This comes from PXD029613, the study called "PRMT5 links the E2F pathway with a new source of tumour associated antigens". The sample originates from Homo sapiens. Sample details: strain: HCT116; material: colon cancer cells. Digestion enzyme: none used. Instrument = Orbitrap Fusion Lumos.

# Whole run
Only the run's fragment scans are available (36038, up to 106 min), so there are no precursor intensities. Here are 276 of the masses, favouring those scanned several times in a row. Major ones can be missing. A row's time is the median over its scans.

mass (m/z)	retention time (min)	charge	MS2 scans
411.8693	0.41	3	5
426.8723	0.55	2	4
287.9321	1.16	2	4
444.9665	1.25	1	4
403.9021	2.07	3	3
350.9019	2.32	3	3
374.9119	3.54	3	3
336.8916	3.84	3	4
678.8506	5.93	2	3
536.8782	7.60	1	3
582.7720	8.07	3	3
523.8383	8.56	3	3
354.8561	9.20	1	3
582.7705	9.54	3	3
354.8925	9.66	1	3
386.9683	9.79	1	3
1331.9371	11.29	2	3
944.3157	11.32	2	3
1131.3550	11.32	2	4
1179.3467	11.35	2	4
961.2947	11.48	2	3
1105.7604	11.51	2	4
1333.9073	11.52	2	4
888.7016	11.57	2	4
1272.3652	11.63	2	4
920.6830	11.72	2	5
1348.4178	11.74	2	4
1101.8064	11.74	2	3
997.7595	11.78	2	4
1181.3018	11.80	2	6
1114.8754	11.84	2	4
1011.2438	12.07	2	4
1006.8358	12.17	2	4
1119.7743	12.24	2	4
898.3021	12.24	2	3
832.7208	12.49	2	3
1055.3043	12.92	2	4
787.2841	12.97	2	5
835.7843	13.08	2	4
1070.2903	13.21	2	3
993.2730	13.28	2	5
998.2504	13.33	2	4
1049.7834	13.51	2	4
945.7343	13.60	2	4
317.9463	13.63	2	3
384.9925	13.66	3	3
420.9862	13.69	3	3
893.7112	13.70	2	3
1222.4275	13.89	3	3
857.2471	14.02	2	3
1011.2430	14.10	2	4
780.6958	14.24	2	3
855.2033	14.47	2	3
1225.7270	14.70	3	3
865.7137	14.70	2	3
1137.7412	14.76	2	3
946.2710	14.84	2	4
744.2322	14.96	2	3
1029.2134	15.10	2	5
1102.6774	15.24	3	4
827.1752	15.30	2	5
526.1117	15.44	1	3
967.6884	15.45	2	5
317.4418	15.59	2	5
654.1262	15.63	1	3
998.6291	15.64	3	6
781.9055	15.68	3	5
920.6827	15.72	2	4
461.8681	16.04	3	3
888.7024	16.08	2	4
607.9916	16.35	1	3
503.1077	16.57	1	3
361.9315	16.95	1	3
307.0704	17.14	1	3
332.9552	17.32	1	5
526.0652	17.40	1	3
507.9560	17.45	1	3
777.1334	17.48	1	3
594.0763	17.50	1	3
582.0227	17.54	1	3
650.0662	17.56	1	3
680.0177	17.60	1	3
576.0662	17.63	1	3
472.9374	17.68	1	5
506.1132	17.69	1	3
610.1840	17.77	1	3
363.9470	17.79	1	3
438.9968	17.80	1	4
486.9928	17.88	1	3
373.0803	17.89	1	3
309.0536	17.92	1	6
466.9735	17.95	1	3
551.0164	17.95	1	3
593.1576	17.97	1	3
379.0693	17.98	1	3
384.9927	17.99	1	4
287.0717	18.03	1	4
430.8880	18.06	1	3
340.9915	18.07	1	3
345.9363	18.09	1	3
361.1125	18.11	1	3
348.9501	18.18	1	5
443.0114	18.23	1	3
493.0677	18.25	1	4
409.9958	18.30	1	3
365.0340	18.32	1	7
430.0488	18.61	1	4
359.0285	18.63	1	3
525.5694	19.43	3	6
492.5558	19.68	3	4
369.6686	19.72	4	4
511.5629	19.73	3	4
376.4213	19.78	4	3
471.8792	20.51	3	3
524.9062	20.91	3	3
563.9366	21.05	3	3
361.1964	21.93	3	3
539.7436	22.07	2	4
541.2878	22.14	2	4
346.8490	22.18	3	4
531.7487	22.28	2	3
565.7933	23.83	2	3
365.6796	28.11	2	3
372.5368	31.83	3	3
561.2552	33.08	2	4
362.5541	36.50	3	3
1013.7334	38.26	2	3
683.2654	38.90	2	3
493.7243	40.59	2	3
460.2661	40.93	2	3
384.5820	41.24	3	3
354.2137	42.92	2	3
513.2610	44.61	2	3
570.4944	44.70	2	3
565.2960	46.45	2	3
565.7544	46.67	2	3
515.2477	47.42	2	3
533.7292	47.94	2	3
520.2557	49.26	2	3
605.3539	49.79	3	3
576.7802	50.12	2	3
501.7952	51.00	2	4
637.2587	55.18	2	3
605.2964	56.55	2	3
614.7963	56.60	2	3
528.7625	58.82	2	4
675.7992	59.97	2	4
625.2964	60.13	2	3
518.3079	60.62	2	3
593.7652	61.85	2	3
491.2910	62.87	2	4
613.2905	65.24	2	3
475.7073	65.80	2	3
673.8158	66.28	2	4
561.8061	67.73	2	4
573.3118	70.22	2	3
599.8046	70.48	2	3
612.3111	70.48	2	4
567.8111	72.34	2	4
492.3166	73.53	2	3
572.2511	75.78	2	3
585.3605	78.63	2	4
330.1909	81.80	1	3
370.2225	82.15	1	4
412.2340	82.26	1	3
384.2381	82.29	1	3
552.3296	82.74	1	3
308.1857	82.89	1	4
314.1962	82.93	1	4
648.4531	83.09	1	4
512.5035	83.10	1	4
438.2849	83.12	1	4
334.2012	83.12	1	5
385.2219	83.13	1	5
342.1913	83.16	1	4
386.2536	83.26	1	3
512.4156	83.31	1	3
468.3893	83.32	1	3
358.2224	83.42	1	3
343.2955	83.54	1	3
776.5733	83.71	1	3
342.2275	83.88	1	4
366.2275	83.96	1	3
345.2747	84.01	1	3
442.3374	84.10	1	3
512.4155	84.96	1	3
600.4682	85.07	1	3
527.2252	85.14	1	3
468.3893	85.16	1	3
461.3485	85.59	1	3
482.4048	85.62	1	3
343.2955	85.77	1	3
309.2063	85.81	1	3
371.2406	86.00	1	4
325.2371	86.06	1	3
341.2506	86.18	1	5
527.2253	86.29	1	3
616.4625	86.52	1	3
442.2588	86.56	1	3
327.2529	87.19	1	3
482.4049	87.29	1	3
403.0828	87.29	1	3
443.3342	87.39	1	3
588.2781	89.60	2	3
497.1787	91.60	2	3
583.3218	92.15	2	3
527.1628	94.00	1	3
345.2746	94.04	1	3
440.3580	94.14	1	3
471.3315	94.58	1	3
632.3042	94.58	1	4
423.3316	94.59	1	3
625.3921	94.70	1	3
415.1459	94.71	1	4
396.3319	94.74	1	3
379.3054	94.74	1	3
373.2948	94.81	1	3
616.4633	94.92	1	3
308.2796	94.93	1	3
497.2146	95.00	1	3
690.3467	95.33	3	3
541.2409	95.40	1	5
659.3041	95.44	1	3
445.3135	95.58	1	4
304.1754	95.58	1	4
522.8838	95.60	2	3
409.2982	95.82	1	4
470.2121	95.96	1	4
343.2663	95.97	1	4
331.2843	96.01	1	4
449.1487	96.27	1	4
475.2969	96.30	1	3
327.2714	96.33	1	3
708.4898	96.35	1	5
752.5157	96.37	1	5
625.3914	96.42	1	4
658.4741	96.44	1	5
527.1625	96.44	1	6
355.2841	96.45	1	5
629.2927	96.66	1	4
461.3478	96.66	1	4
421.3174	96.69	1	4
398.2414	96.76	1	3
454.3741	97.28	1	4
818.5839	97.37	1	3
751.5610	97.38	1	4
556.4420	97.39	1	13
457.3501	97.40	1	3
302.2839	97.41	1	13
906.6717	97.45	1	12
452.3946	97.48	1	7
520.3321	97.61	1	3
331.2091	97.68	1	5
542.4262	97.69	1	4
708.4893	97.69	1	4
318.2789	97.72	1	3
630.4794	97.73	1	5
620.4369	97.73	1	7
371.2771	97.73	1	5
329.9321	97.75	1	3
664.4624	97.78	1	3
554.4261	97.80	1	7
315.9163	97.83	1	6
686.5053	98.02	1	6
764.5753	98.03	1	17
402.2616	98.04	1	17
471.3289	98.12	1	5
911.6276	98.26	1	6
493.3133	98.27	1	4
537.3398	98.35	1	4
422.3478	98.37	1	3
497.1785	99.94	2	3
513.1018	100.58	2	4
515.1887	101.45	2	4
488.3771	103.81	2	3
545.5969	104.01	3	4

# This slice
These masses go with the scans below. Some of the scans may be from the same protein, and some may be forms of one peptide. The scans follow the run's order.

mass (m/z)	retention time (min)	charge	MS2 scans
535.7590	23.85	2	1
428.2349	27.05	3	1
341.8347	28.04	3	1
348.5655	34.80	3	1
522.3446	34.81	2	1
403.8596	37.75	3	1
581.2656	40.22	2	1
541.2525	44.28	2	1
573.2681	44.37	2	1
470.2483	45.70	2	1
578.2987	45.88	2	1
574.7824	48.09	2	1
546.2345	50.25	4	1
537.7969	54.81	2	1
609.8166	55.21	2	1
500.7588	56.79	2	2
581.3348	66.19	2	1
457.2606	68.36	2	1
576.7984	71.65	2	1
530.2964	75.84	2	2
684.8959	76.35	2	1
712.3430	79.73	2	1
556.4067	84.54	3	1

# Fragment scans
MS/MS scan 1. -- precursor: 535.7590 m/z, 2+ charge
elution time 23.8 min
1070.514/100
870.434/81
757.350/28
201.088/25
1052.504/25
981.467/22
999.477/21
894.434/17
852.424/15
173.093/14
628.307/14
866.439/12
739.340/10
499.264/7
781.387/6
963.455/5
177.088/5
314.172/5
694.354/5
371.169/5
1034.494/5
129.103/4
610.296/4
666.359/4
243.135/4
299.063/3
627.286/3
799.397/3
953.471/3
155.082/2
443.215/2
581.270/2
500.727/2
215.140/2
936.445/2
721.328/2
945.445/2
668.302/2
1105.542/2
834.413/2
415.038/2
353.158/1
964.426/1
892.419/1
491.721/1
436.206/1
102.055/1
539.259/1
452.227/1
Top hit: AELEEKGHSA
Match probability: 99%
Other possibilities: none
Assigned peaks: immonium E = 102.06 | a2 = 173.09 | y2 = 177.09 | b2 = 201.09 | int. EL-CO = 215.14 | int. EL = 243.14 | b3 = 314.17 | y4-H2O = 353.16 | y4 = 371.17 | b4 = 443.22 | int. EKGH = 452.23 | y5 = 499.26 | y6-H2O = 610.30 | y6 = 628.31 | y7-H2O = 739.34 | y7 = 757.35 | y8-H2O = 852.42 | a8 = 866.44 | y8 = 870.43 | b8 = 894.43 | a9 = 953.47 | b9-H2O = 963.46 | b9 = 981.47 | y9 = 999.48 | precursor = 1070.51

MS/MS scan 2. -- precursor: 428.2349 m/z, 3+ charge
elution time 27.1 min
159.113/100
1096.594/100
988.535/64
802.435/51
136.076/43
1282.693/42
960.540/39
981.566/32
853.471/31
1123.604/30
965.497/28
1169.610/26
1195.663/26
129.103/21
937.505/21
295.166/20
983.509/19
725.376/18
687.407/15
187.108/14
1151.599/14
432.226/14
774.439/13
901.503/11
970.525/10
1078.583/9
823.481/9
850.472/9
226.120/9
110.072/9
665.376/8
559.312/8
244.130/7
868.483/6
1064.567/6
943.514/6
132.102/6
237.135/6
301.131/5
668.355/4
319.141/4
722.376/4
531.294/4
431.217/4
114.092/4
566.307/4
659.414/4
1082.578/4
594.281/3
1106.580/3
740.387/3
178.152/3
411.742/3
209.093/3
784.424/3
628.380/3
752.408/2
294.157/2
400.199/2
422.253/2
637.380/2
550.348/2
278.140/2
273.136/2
Top hit: SVDKKGHVHYL
Match probability: 99%
Other possibilities: none
Assigned peaks: immonium H = 110.07 | y1-H2O = 114.09 | y1 = 132.10 | immonium Y = 136.08 | a2 = 159.11 | b2 = 187.11 | int. HV = 237.14 | int. DK = 244.13 | int. HY-CO = 273.14 | int. GHV = 294.16 | y2 = 295.17 | int. HY = 301.13 | int. VHY = 400.20 | int. KGHV = 422.25 | int. GHVH = 431.22 | y3 = 432.23 | y4 = 531.29 | y5 = 668.36 | y6 = 725.38 | b7 = 752.41 | y7 = 853.47 | a9 = 960.54 | b9-H2O = 970.53 | y8 = 981.57 | b9 = 988.54 | y9-H2O = 1078.58 | y9 = 1096.59 | a10 = 1123.60 | b10 = 1151.60 | y10 = 1195.66 | precursor = 1282.69

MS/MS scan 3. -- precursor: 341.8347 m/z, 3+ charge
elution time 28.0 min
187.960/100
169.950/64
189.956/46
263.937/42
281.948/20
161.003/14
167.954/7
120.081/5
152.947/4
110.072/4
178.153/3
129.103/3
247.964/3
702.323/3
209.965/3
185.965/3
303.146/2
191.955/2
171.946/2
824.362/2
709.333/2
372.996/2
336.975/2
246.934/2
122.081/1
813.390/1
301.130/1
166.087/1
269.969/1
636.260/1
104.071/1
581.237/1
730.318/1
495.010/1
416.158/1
Top hit: KADKDYHF
Match probability: 90%
Other possibilities: none
Assigned peaks: immonium H = 110.07 | immonium F = 120.08 | y1 = 166.09 | y2 = 303.15 | y4 = 581.24 | y5 = 709.33 | y6 = 824.36

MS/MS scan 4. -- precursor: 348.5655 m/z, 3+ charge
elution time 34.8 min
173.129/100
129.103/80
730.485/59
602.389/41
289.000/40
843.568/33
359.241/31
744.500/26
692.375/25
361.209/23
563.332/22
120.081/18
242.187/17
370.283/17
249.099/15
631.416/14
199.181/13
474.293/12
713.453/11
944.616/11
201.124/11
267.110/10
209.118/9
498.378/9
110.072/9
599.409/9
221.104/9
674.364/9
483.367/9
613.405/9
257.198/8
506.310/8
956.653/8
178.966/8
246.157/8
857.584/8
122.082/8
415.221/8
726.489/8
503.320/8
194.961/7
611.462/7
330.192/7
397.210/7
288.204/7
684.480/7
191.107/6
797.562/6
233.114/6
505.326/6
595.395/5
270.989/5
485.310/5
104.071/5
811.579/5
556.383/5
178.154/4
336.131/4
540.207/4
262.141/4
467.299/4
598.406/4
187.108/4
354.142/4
Top hit: SLIKKIKDV
Match probability: 90%
Other possibilities: KKLSILKVD [10%]
More than one peptide fits the precursor and some of the fragments.
Assigned peaks (top candidate): a2 = 173.13 | b2 = 201.12 | y2 = 233.11 | y3 = 361.21 | int. IKK = 370.28 | y4 = 474.29 | int. LIKK = 483.37 | int. KIKD = 485.31 | int. KKIK = 498.38 | y5 = 602.39 | y6-NH3 = 713.45 | y6 = 730.49 | b7 = 811.58 | y7 = 843.57 | y8 = 956.65

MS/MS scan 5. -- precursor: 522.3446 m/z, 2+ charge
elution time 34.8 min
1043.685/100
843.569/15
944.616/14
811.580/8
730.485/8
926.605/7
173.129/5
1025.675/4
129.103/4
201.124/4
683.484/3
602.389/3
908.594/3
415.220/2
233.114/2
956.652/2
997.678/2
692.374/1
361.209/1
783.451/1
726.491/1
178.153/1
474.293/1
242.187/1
Same neutral mass as scan 4, in a different charge state and at about the same time. The peaks in common include that scan's b7, y2, y3, y4, y5, y6, y7 and y8.
Top hit: SLIKKIKDV
Match probability: 99%
Other possibilities: none
Assigned peaks: a2 = 173.13 | b2 = 201.12 | y2 = 233.11 | y3 = 361.21 | y4 = 474.29 | y5 = 602.39 | b6 = 683.48 | y6 = 730.49 | b7 = 811.58 | y7 = 843.57 | b8-H2O = 908.59 | b8 = 926.61 | y8 = 956.65 | precursor = 1043.69

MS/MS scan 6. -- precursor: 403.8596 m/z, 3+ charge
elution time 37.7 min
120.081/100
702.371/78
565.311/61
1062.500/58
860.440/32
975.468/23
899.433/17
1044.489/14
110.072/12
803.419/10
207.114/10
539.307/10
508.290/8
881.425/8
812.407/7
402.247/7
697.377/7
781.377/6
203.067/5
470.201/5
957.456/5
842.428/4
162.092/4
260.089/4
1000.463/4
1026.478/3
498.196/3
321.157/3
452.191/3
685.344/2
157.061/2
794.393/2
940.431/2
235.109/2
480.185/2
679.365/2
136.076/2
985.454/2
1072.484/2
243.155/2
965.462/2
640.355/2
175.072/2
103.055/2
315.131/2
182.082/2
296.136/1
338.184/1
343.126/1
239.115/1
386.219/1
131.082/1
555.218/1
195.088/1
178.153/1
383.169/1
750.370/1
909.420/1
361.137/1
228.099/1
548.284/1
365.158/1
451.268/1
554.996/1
Top hit: FSDGTHGGLRY
Match probability: 99%
Other possibilities: none
Assigned peaks: immonium H = 110.07 | immonium F = 120.08 | immonium Y = 136.08 | int. SD-CO = 175.07 | y1 = 182.08 | int. HG = 195.09 | int. SD = 203.07 | a2 = 207.11 | b2 = 235.11 | int. TH = 239.12 | int. SDG = 260.09 | int. GTH = 296.14 | y2-NH3 = 321.16 | y2 = 338.18 | int. SDGT = 361.14 | y3 = 451.27 | y4 = 508.29 | y5-NH3 = 548.28 | y5 = 565.31 | y6-NH3 = 685.34 | y6 = 702.37 | y7 = 803.42 | y8-H2O = 842.43 | y8 = 860.44 | y9-H2O = 957.46 | y9 = 975.47 | y10-H2O = 1044.49 | y10 = 1062.50

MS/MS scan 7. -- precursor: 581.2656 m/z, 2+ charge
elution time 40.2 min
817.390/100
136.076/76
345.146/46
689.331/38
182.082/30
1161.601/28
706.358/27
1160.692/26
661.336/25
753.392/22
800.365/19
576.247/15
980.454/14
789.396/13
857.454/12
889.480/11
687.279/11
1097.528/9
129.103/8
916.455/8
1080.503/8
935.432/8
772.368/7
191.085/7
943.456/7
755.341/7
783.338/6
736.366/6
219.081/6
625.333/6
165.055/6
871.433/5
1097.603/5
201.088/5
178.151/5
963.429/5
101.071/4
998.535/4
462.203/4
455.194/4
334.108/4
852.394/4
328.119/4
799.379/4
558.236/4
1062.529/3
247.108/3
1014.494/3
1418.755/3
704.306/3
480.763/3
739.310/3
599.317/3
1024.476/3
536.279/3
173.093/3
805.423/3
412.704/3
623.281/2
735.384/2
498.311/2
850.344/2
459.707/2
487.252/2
Top hit: M(ox)ADKNIQYY
Match probability: 99%
Other possibilities: none
Assigned peaks: immonium Q = 101.07 | immonium Y = 136.08 | y1 = 182.08 | a2 = 191.09 | b2 = 219.08 | b3 = 334.11 | y2 = 345.15 | y3-H2O = 455.19 | b4 = 462.20 | b5-H2O = 558.24 | b5 = 576.25 | b6-CH4SO = 625.33 | a6 = 661.34 | b6 = 689.33 | b7-CH4SO = 753.39 | a7 = 789.40 | b7-H2O = 799.38 | b7-NH3 = 800.37 | b7 = 817.39 | b8-CH4SO = 916.46 | y7 = 943.46 | b8-NH3 = 963.43 | b8 = 980.45 | y8 = 1014.49

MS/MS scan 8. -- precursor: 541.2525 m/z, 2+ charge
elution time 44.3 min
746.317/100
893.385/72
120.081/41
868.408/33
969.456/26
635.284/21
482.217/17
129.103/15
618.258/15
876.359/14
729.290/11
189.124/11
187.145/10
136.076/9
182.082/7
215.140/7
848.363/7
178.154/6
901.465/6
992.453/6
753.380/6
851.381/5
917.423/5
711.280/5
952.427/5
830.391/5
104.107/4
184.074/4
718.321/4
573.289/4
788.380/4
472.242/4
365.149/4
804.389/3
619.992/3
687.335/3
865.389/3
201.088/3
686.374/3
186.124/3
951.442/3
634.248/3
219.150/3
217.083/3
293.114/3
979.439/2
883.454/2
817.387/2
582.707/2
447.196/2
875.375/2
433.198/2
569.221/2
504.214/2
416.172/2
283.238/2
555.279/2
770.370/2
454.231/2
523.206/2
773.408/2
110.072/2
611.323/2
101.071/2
Top hit: KMDENQFVA
Match probability: 99%
Other possibilities: none
Assigned peaks: immonium Q = 101.07 | immonium F = 120.08 | y2 = 189.12 | b6-NH3++ = 365.15 | b7++ = 447.20 | b4 = 504.21 | b5 = 618.26 | a6 = 718.32 | b6-NH3 = 729.29 | b6 = 746.32 | a7 = 865.39 | b7-H2O = 875.38 | b7-NH3 = 876.36 | b7 = 893.39 | b8 = 992.45
Looks chimeric with: LTDDKLSQY (2+), giving y1 = 182.08 | b2 = 215.14 | b5 = 573.29 | b6 = 686.37 | y6 = 753.38 | b7 = 773.41 | y7 = 868.41 | b8 = 901.47 | y8 = 969.46

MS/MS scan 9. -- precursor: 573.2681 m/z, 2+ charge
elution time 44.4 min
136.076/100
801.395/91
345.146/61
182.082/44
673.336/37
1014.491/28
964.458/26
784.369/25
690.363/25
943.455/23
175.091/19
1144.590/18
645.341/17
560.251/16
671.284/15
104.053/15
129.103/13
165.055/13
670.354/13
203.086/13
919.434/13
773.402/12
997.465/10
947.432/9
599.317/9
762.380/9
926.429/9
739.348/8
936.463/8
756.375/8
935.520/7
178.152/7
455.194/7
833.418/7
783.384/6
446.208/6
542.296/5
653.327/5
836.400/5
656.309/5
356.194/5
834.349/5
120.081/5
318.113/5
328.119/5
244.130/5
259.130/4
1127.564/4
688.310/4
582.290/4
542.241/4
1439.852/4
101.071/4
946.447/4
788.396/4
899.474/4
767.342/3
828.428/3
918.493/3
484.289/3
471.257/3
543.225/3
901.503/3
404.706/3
Relative to scan 7, the neutral mass is about 15.99 Da lighter. The peaks in common include that scan's y1, y2, y7 and y8. Moved by the same mass: that scan's b2 to 203.09, b3 to 318.11, b4 to 446.21, b5 to 560.25, b6 to 673.34.
Top hit: MADKNIQYY
Match probability: 99%
Other possibilities: none
Assigned peaks: immonium Q = 101.07 | immonium M = 104.05 | immonium Y = 136.08 | a2 = 175.09 | y1 = 182.08 | b2 = 203.09 | int. DK = 244.13 | b3 = 318.11 | y2 = 345.15 | int. NIQ = 356.19 | b4 = 446.21 | y3-H2O = 455.19 | int. DKNI = 471.26 | int. KNIQ = 484.29 | b5-H2O = 542.24 | b5-NH3 = 543.23 | b5 = 560.25 | a6 = 645.34 | b6-NH3 = 656.31 | b6 = 673.34 | a7 = 773.40 | b7-H2O = 783.38 | b7-NH3 = 784.37 | b7 = 801.40 | y6 = 828.43 | y7-NH3 = 926.43 | a8 = 936.46 | y7 = 943.46 | b8-H2O = 946.45 | b8-NH3 = 947.43 | b8 = 964.46 | y8-NH3 = 997.47 | y8 = 1014.49

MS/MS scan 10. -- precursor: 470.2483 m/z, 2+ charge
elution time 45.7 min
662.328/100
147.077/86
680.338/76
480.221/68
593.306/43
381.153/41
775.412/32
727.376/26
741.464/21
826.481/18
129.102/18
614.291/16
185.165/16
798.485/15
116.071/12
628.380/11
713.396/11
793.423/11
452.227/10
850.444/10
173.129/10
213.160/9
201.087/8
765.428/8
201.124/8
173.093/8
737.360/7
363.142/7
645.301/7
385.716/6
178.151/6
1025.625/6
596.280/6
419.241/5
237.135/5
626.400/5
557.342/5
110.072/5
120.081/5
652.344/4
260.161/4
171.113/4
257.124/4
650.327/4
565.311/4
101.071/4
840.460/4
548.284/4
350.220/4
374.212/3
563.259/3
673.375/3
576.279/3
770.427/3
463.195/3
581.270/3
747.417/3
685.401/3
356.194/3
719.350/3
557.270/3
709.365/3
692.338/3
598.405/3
Top hit: NEHVISIGA
Match probability: 99%
Other possibilities: none
Assigned peaks: immonium H = 110.07 | y2 = 147.08 | int. IG = 171.11 | int. IS-CO = 173.13 | int. VI-CO = 185.17 | int. IS = 201.12 | int. VI = 213.16 | int. HV = 237.14 | y3 = 260.16 | int. HVI = 350.22 | b3-H2O = 363.14 | b3 = 381.15 | a4 = 452.23 | b4-NH3 = 463.20 | b4 = 480.22 | a5 = 565.31 | b5-NH3 = 576.28 | b5 = 593.31 | a6 = 652.34 | b6-H2O = 662.33 | b6 = 680.34 | a7 = 765.43 | b7-H2O = 775.41 | b7 = 793.42 | b8 = 850.44

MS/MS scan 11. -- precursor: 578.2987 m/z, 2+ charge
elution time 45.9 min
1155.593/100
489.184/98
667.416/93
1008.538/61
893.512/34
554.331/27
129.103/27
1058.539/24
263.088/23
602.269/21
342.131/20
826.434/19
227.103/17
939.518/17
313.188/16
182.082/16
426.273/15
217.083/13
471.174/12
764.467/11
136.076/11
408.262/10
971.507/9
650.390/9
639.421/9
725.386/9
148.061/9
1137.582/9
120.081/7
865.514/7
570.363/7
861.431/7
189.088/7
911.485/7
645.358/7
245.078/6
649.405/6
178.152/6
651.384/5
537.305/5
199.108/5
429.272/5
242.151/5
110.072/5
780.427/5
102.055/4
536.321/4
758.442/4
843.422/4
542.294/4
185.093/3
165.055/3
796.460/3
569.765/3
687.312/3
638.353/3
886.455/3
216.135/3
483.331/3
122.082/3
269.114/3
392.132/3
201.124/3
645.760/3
Top hit: PSKIQLPEDE
Match probability: 99%
Other possibilities: none
Assigned peaks: immonium E = 102.06 | y1 = 148.06 | b2 = 185.09 | int. PE-CO = 199.11 | int. SK = 216.14 | int. PE = 227.10 | int. IQ = 242.15 | y2-H2O = 245.08 | y2 = 263.09 | b3 = 313.19 | int. PED = 342.13 | y3 = 392.13 | b4-H2O = 408.26 | b4 = 426.27 | y4-H2O = 471.17 | int. KIQL = 483.33 | y4 = 489.18 | b5-H2O = 536.32 | b5-NH3 = 537.31 | b5 = 554.33 | y5 = 602.27 | a6 = 639.42 | b6-H2O = 649.41 | b6-NH3 = 650.39 | b6 = 667.42 | b7 = 764.47 | a8 = 865.51 | b8 = 893.51 | y8 = 971.51 | b9 = 1008.54 | y9 = 1058.54 | precursor = 1155.59

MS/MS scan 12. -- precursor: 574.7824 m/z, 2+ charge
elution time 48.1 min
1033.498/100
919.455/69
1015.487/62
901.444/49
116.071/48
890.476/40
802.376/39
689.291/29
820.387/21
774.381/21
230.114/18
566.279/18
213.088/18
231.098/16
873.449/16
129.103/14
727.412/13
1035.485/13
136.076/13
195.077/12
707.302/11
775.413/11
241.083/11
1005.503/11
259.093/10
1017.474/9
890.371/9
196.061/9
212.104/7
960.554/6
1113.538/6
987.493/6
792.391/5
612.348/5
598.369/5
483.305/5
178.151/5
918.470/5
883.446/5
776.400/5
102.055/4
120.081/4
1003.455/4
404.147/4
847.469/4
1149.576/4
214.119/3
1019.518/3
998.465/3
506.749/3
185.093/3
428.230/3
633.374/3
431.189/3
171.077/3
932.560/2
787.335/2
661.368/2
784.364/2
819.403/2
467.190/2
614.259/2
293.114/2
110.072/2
Top hit: EEYERIVNP
Match probability: 99%
Other possibilities: none
Assigned peaks: a1 = 102.06 | y1 = 116.07 | immonium Y = 136.08 | y2-H2O = 212.10 | y2-NH3 = 213.09 | int. VN = 214.12 | y2 = 230.11 | a2 = 231.10 | b2-H2O = 241.08 | b2 = 259.09 | int. EY = 293.11 | b3-H2O = 404.15 | int. RIVN = 483.31 | y5 = 598.37 | b5-H2O = 689.29 | b5 = 707.30 | y6 = 727.41 | a6 = 792.39 | b6-H2O = 802.38 | b6 = 820.39 | y7-NH3 = 873.45 | y7 = 890.48 | b7-H2O = 901.44 | b7 = 919.46 | a8 = 1005.50 | b8-H2O = 1015.49 | y8 = 1019.52 | b8 = 1033.50

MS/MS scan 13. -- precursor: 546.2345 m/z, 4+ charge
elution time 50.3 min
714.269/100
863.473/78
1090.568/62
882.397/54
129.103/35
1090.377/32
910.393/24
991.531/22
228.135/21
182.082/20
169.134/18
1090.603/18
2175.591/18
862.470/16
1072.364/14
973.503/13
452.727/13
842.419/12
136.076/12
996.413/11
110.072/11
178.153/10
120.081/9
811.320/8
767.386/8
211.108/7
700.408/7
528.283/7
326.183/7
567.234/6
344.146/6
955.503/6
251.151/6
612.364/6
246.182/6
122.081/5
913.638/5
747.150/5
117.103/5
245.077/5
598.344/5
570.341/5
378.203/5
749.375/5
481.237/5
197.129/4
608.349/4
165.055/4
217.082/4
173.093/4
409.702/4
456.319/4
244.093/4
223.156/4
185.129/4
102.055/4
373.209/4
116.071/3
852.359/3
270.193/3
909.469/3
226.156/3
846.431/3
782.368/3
Top hit: unassigned

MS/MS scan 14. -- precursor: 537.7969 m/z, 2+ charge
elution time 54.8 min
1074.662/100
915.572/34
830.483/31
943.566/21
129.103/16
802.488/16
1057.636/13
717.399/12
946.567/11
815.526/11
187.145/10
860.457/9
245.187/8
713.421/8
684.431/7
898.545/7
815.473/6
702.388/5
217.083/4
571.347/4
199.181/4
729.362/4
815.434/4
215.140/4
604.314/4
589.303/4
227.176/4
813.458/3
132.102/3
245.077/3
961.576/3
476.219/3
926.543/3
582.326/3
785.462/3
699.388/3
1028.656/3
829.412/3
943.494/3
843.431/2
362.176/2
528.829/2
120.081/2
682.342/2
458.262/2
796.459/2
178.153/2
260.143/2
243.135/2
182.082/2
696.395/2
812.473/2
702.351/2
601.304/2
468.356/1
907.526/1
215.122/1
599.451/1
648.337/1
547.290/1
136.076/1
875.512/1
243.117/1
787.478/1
Top hit: TIM(ox)PKDIQL
Match probability: 90%
Other possibilities: none
Assigned peaks: y1 = 132.10 | a2 = 187.15 | b2 = 215.14 | y2-NH3 = 243.14 | b3 = 362.18 | y6-NH3 = 696.40 | b6 = 702.35 | y6 = 713.42 | y7-CH4SO = 796.46 | b7 = 815.43 | y7-NH3 = 843.43 | y7 = 860.46 | b8 = 943.49

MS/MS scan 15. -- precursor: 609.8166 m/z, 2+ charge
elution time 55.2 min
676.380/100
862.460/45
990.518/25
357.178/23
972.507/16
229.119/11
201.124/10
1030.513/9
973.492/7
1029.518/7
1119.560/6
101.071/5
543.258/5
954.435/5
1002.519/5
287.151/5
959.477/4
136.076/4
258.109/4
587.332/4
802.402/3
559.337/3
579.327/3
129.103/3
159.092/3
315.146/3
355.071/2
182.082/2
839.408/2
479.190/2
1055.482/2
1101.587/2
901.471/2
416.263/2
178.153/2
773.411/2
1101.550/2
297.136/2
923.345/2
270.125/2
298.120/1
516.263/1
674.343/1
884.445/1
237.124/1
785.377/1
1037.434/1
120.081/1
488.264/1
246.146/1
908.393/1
Top hit: VEQWPYRAVA
Match probability: 99%
Other possibilities: none
Assigned peaks: immonium Q = 101.07 | immonium Y = 136.08 | immonium W = 159.09 | a2 = 201.12 | b2 = 229.12 | int. EQ = 258.11 | int. QW-CO = 287.15 | int. QW = 315.15 | b3 = 357.18 | y4 = 416.26 | int. PYRA = 488.26 | b4 = 543.26 | y5 = 579.33 | int. PYRAV = 587.33 | y6 = 676.38 | y7 = 862.46 | b7 = 959.48 | y8-NH3 = 973.49 | y8 = 990.52 | a8 = 1002.52 | b8 = 1030.51 | y9-H2O = 1101.55 | y9 = 1119.56

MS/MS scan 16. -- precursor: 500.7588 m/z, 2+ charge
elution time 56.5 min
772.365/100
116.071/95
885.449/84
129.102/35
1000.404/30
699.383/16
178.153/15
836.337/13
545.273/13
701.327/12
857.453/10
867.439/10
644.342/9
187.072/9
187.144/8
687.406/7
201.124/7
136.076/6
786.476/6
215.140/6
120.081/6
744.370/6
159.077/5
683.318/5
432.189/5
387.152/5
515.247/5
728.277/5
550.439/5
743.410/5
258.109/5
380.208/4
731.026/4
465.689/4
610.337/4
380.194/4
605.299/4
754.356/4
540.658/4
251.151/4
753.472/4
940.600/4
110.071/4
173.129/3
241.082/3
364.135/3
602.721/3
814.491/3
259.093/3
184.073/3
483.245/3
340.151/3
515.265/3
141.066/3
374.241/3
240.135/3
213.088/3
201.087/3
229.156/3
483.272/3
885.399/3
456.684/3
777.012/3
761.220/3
Top hit: GEAEKWAIP
Match probability: 99%
Other possibilities: none
Assigned peaks: y1 = 116.07 | a2 = 159.08 | b2 = 187.07 | int. EA = 201.09 | y2 = 229.16 | b3 = 258.11 | b4 = 387.15 | b5 = 515.25 | int. AEKW = 515.27 | b6-H2O = 683.32 | b6 = 701.33 | y6 = 743.41 | a7 = 744.37 | b7-H2O = 754.36 | b7 = 772.37 | a8 = 857.45 | b8-H2O = 867.44 | b8 = 885.45

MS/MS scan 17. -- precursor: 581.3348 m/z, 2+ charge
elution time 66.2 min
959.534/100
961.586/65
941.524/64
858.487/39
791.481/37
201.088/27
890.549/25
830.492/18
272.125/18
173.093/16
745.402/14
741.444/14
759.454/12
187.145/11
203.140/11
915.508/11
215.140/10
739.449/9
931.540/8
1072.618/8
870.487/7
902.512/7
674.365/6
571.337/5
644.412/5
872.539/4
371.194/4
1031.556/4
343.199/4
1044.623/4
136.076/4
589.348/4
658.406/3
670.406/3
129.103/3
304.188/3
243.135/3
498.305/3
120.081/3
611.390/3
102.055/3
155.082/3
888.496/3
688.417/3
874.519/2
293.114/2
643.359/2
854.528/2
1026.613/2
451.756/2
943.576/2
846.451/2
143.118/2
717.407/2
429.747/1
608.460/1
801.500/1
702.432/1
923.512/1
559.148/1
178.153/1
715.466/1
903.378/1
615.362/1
Top hit: AEAVFRAITIA
Match probability: 99%
Other possibilities: none
Assigned peaks: immonium E = 102.06 | immonium F = 120.08 | a2 = 173.09 | int. IT-CO = 187.15 | b2 = 201.09 | y2 = 203.14 | int. IT = 215.14 | b3 = 272.13 | y3 = 304.19 | a4 = 343.20 | b4 = 371.19 | b8++ = 429.75 | y6 = 644.41 | b6 = 674.37 | a7 = 717.41 | b7 = 745.40 | y7 = 791.48 | a8 = 830.49 | b8 = 858.49 | y8-H2O = 872.54 | y8 = 890.55 | a9 = 931.54 | b9-H2O = 941.52 | y9-H2O = 943.58 | b9 = 959.53 | y9 = 961.59 | a10 = 1044.62 | b10 = 1072.62

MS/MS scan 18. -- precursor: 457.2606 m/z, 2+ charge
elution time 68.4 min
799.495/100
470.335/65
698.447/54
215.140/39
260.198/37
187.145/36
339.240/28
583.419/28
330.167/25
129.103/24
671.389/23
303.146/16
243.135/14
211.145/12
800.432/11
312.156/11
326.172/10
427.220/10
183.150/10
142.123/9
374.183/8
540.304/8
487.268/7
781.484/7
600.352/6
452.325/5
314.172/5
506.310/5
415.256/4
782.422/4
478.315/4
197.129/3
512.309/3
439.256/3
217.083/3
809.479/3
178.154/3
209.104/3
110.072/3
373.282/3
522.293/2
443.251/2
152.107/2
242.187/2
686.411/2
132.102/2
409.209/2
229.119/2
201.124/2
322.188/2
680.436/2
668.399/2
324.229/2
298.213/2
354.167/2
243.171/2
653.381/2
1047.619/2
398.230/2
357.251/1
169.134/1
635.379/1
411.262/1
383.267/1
Top hit: LEALIAHF
Match probability: 90%
Other possibilities: none
Assigned peaks: immonium H = 110.07 | a2 = 215.14 | b2 = 243.14 | y2 = 303.15 | b3 = 314.17 | y3 = 374.18 | y4 = 487.27 | y5 = 600.35 | y6 = 671.39 | y7-H2O = 782.42 | y7 = 800.43
Looks chimeric with: ITDLPIKL (2+), giving y1 = 132.10 | y2 = 260.20 | b3 = 330.17 | y3 = 373.28 | b4 = 443.25 | y4 = 470.34 | b5 = 540.30 | y5 = 583.42 | y6 = 698.45 | b7 = 781.48 | y7 = 799.50

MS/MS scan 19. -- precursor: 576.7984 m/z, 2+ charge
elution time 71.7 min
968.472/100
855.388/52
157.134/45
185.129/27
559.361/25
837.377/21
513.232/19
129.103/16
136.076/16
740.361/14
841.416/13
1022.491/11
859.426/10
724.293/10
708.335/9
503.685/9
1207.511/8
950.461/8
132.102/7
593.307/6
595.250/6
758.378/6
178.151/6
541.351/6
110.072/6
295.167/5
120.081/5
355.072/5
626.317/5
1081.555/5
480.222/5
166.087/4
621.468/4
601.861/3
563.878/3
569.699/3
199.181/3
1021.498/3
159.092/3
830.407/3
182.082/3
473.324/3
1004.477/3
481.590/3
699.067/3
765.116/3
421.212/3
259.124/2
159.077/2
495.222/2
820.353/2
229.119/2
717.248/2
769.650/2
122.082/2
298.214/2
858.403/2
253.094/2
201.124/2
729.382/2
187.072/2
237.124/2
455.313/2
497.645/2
Top hit: ALLDNLHDEL
Match probability: 99%
Other possibilities: none
Assigned peaks: immonium H = 110.07 | y1 = 132.10 | a2 = 157.13 | b2 = 185.13 | int. LD-CO = 201.12 | int. LD = 229.12 | int. HD = 253.09 | b3 = 298.21 | int. DNLH = 480.22 | y4-H2O = 495.22 | y4 = 513.23 | y5 = 626.32 | y6 = 740.36 | y7-H2O = 837.38 | y7 = 855.39 | y8-H2O = 950.46 | y8 = 968.47 | b9-NH3 = 1004.48 | b9 = 1021.50 | y9 = 1081.56

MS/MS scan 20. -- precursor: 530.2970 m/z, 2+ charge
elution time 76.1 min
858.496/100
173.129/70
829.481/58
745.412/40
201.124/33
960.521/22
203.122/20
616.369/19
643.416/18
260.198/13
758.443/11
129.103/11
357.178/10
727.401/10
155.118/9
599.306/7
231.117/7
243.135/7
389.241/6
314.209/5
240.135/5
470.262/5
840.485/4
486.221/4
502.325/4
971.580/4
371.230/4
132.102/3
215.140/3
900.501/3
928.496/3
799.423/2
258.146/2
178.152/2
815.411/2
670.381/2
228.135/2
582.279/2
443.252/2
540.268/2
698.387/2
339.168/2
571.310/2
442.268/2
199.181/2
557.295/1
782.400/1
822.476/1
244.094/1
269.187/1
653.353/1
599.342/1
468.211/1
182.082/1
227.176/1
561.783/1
Top hit: VMADIRELI
Match probability: 98%
Other possibilities: none
Assigned peaks: y1 = 132.10 | a2 = 203.12 | y2-H2O = 227.18 | b2 = 231.12 | y5 = 643.42 | y6 = 758.44 | b7 = 815.41 | y7 = 829.48 | a8 = 900.50 | b8 = 928.50 | y8 = 960.52

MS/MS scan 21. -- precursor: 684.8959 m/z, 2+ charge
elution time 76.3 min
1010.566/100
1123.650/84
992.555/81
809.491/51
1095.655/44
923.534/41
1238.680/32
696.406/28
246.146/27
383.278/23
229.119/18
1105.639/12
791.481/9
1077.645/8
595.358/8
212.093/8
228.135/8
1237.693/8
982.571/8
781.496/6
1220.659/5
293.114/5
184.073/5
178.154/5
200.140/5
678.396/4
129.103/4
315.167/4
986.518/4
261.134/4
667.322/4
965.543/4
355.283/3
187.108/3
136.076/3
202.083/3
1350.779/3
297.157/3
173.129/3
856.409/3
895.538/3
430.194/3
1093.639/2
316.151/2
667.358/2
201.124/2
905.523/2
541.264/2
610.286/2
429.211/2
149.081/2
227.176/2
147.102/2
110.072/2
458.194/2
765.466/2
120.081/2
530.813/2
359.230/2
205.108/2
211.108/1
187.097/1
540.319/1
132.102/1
Top hit: RLLPDTINSINL
Match probability: 99%
Other possibilities: none
Assigned peaks: y1 = 132.10 | int. SI-CO = 173.13 | int. NS-H2O = 184.07 | int. SI = 201.12 | int. NS = 202.08 | int. LL = 227.18 | y2-H2O = 228.14 | y2-NH3 = 229.12 | y2 = 246.15 | int. INS-H2O = 297.16 | int. INS = 315.17 | a3 = 355.28 | y3 = 359.23 | b3 = 383.28 | int. NSIN = 429.21 | int. PDTIN = 541.26 | b5 = 595.36 | b6-H2O = 678.40 | b6 = 696.41 | a7 = 781.50 | b7-H2O = 791.48 | b7 = 809.49 | a8 = 895.54 | b8-H2O = 905.52 | b8 = 923.53 | a9 = 982.57 | y9 = 986.52 | b9-H2O = 992.56 | b9 = 1010.57 | a10 = 1095.66 | b10-H2O = 1105.64 | b10 = 1123.65 | b11-NH3 = 1220.66 | b11 = 1237.69

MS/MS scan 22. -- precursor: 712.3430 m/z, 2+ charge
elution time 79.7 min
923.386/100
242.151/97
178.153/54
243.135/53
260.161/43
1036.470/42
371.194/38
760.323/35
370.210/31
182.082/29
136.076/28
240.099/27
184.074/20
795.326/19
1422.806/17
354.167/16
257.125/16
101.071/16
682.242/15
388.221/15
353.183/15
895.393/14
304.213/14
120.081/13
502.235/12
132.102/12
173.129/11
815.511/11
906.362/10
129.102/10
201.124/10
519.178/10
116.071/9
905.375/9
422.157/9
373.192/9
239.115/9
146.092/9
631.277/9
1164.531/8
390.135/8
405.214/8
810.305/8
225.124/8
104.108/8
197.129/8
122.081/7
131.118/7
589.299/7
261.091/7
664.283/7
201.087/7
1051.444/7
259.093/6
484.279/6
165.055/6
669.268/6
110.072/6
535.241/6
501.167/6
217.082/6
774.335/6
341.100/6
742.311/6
Top hit: LQMEEEYIQQL
Match probability: 99%
Other possibilities: none
Assigned peaks: immonium Q = 101.07 | y1 = 132.10 | immonium Y = 136.08 | b2-NH3 = 225.12 | b2 = 242.15 | y2-NH3 = 243.14 | int. QQ = 257.13 | int. EE = 259.09 | y2 = 260.16 | int. ME = 261.09 | y3-H2O = 370.21 | y3-NH3 = 371.19 | b3 = 373.19 | y3 = 388.22 | int. MEE = 390.14 | int. YIQ = 405.21 | int. EEY = 422.16 | y4-NH3 = 484.28 | b4 = 502.24 | int. MEEE = 519.18 | int. EEYI = 535.24 | b5 = 631.28 | b6-H2O = 742.31 | b6 = 760.32 | a7 = 895.39 | b7-H2O = 905.38 | b7-NH3 = 906.36 | b7 = 923.39 | b8 = 1036.47 | b9 = 1164.53

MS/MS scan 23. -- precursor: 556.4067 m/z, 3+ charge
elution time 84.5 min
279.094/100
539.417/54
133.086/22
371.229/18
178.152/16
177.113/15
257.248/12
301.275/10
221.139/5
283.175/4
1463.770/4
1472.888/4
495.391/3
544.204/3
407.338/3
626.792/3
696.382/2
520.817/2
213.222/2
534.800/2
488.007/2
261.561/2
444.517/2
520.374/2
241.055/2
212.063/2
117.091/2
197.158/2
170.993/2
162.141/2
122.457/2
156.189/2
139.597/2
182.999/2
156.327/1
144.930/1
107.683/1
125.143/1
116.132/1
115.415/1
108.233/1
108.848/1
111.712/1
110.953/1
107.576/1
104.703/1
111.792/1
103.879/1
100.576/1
Top hit: not identified

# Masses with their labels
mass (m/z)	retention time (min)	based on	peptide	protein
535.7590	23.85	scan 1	AELEEKGHSA	DOCK1
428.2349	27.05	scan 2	SVDKKGHVHYL	CHD4
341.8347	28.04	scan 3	KADKDYHF	NPM1
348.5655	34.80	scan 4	SLIKKIKDV	SKAP2
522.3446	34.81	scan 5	SLIKKIKDV	SKAP2
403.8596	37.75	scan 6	FSDGTHGGLRY	EPPK1
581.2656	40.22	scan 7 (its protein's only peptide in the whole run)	M(ox)ADKNIQYY	SNX30 (rests on one peptide)
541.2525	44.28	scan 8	KMDENQFVA	CRMP1 (or a close relative)
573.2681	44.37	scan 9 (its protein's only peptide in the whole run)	MADKNIQYY	SNX30 (rests on one peptide)
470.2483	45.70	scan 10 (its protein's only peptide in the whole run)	NEHVISIGA	ZFYVE16 (rests on one peptide)
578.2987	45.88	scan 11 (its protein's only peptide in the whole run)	PSKIQLPEDE	NDUFB11 (rests on one peptide)
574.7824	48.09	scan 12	EEYERIVNP	SUPT7L
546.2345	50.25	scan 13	unknown	-
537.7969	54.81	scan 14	TIM(ox)PKDIQL	H3-3A (or a close relative)
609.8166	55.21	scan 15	VEQWPYRAVA	CCT3
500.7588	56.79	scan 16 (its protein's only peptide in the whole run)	GEAEKWAIP	RTL6 (rests on one peptide)
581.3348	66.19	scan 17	AEAVFRAITIA	CRMP1 (or a close relative)
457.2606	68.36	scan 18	LEALIAHF	-
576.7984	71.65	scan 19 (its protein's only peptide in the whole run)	ALLDNLHDEL	RAP1GAP2 (rests on one peptide)
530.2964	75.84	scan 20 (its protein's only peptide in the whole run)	VMADIRELI	GPN3 (rests on one peptide)
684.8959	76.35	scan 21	RLLPDTINSINL	CKAP5
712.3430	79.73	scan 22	LQMEEEYIQQL	CCT3
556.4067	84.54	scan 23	unknown	-

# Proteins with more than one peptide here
- Scans 8 and 17: 2 peptides of Dihydropyrimidinase-related protein 1 (CRMP1, Q14194). These scans cover residues 233-243 and 374-382 of its 572 residues. Each could also come from a close relative.
- Scans 15 and 22: 2 peptides of T-complex protein 1 subunit gamma (CCT3, P49368). These scans cover residues 268-278 and 432-441 of its 545 residues.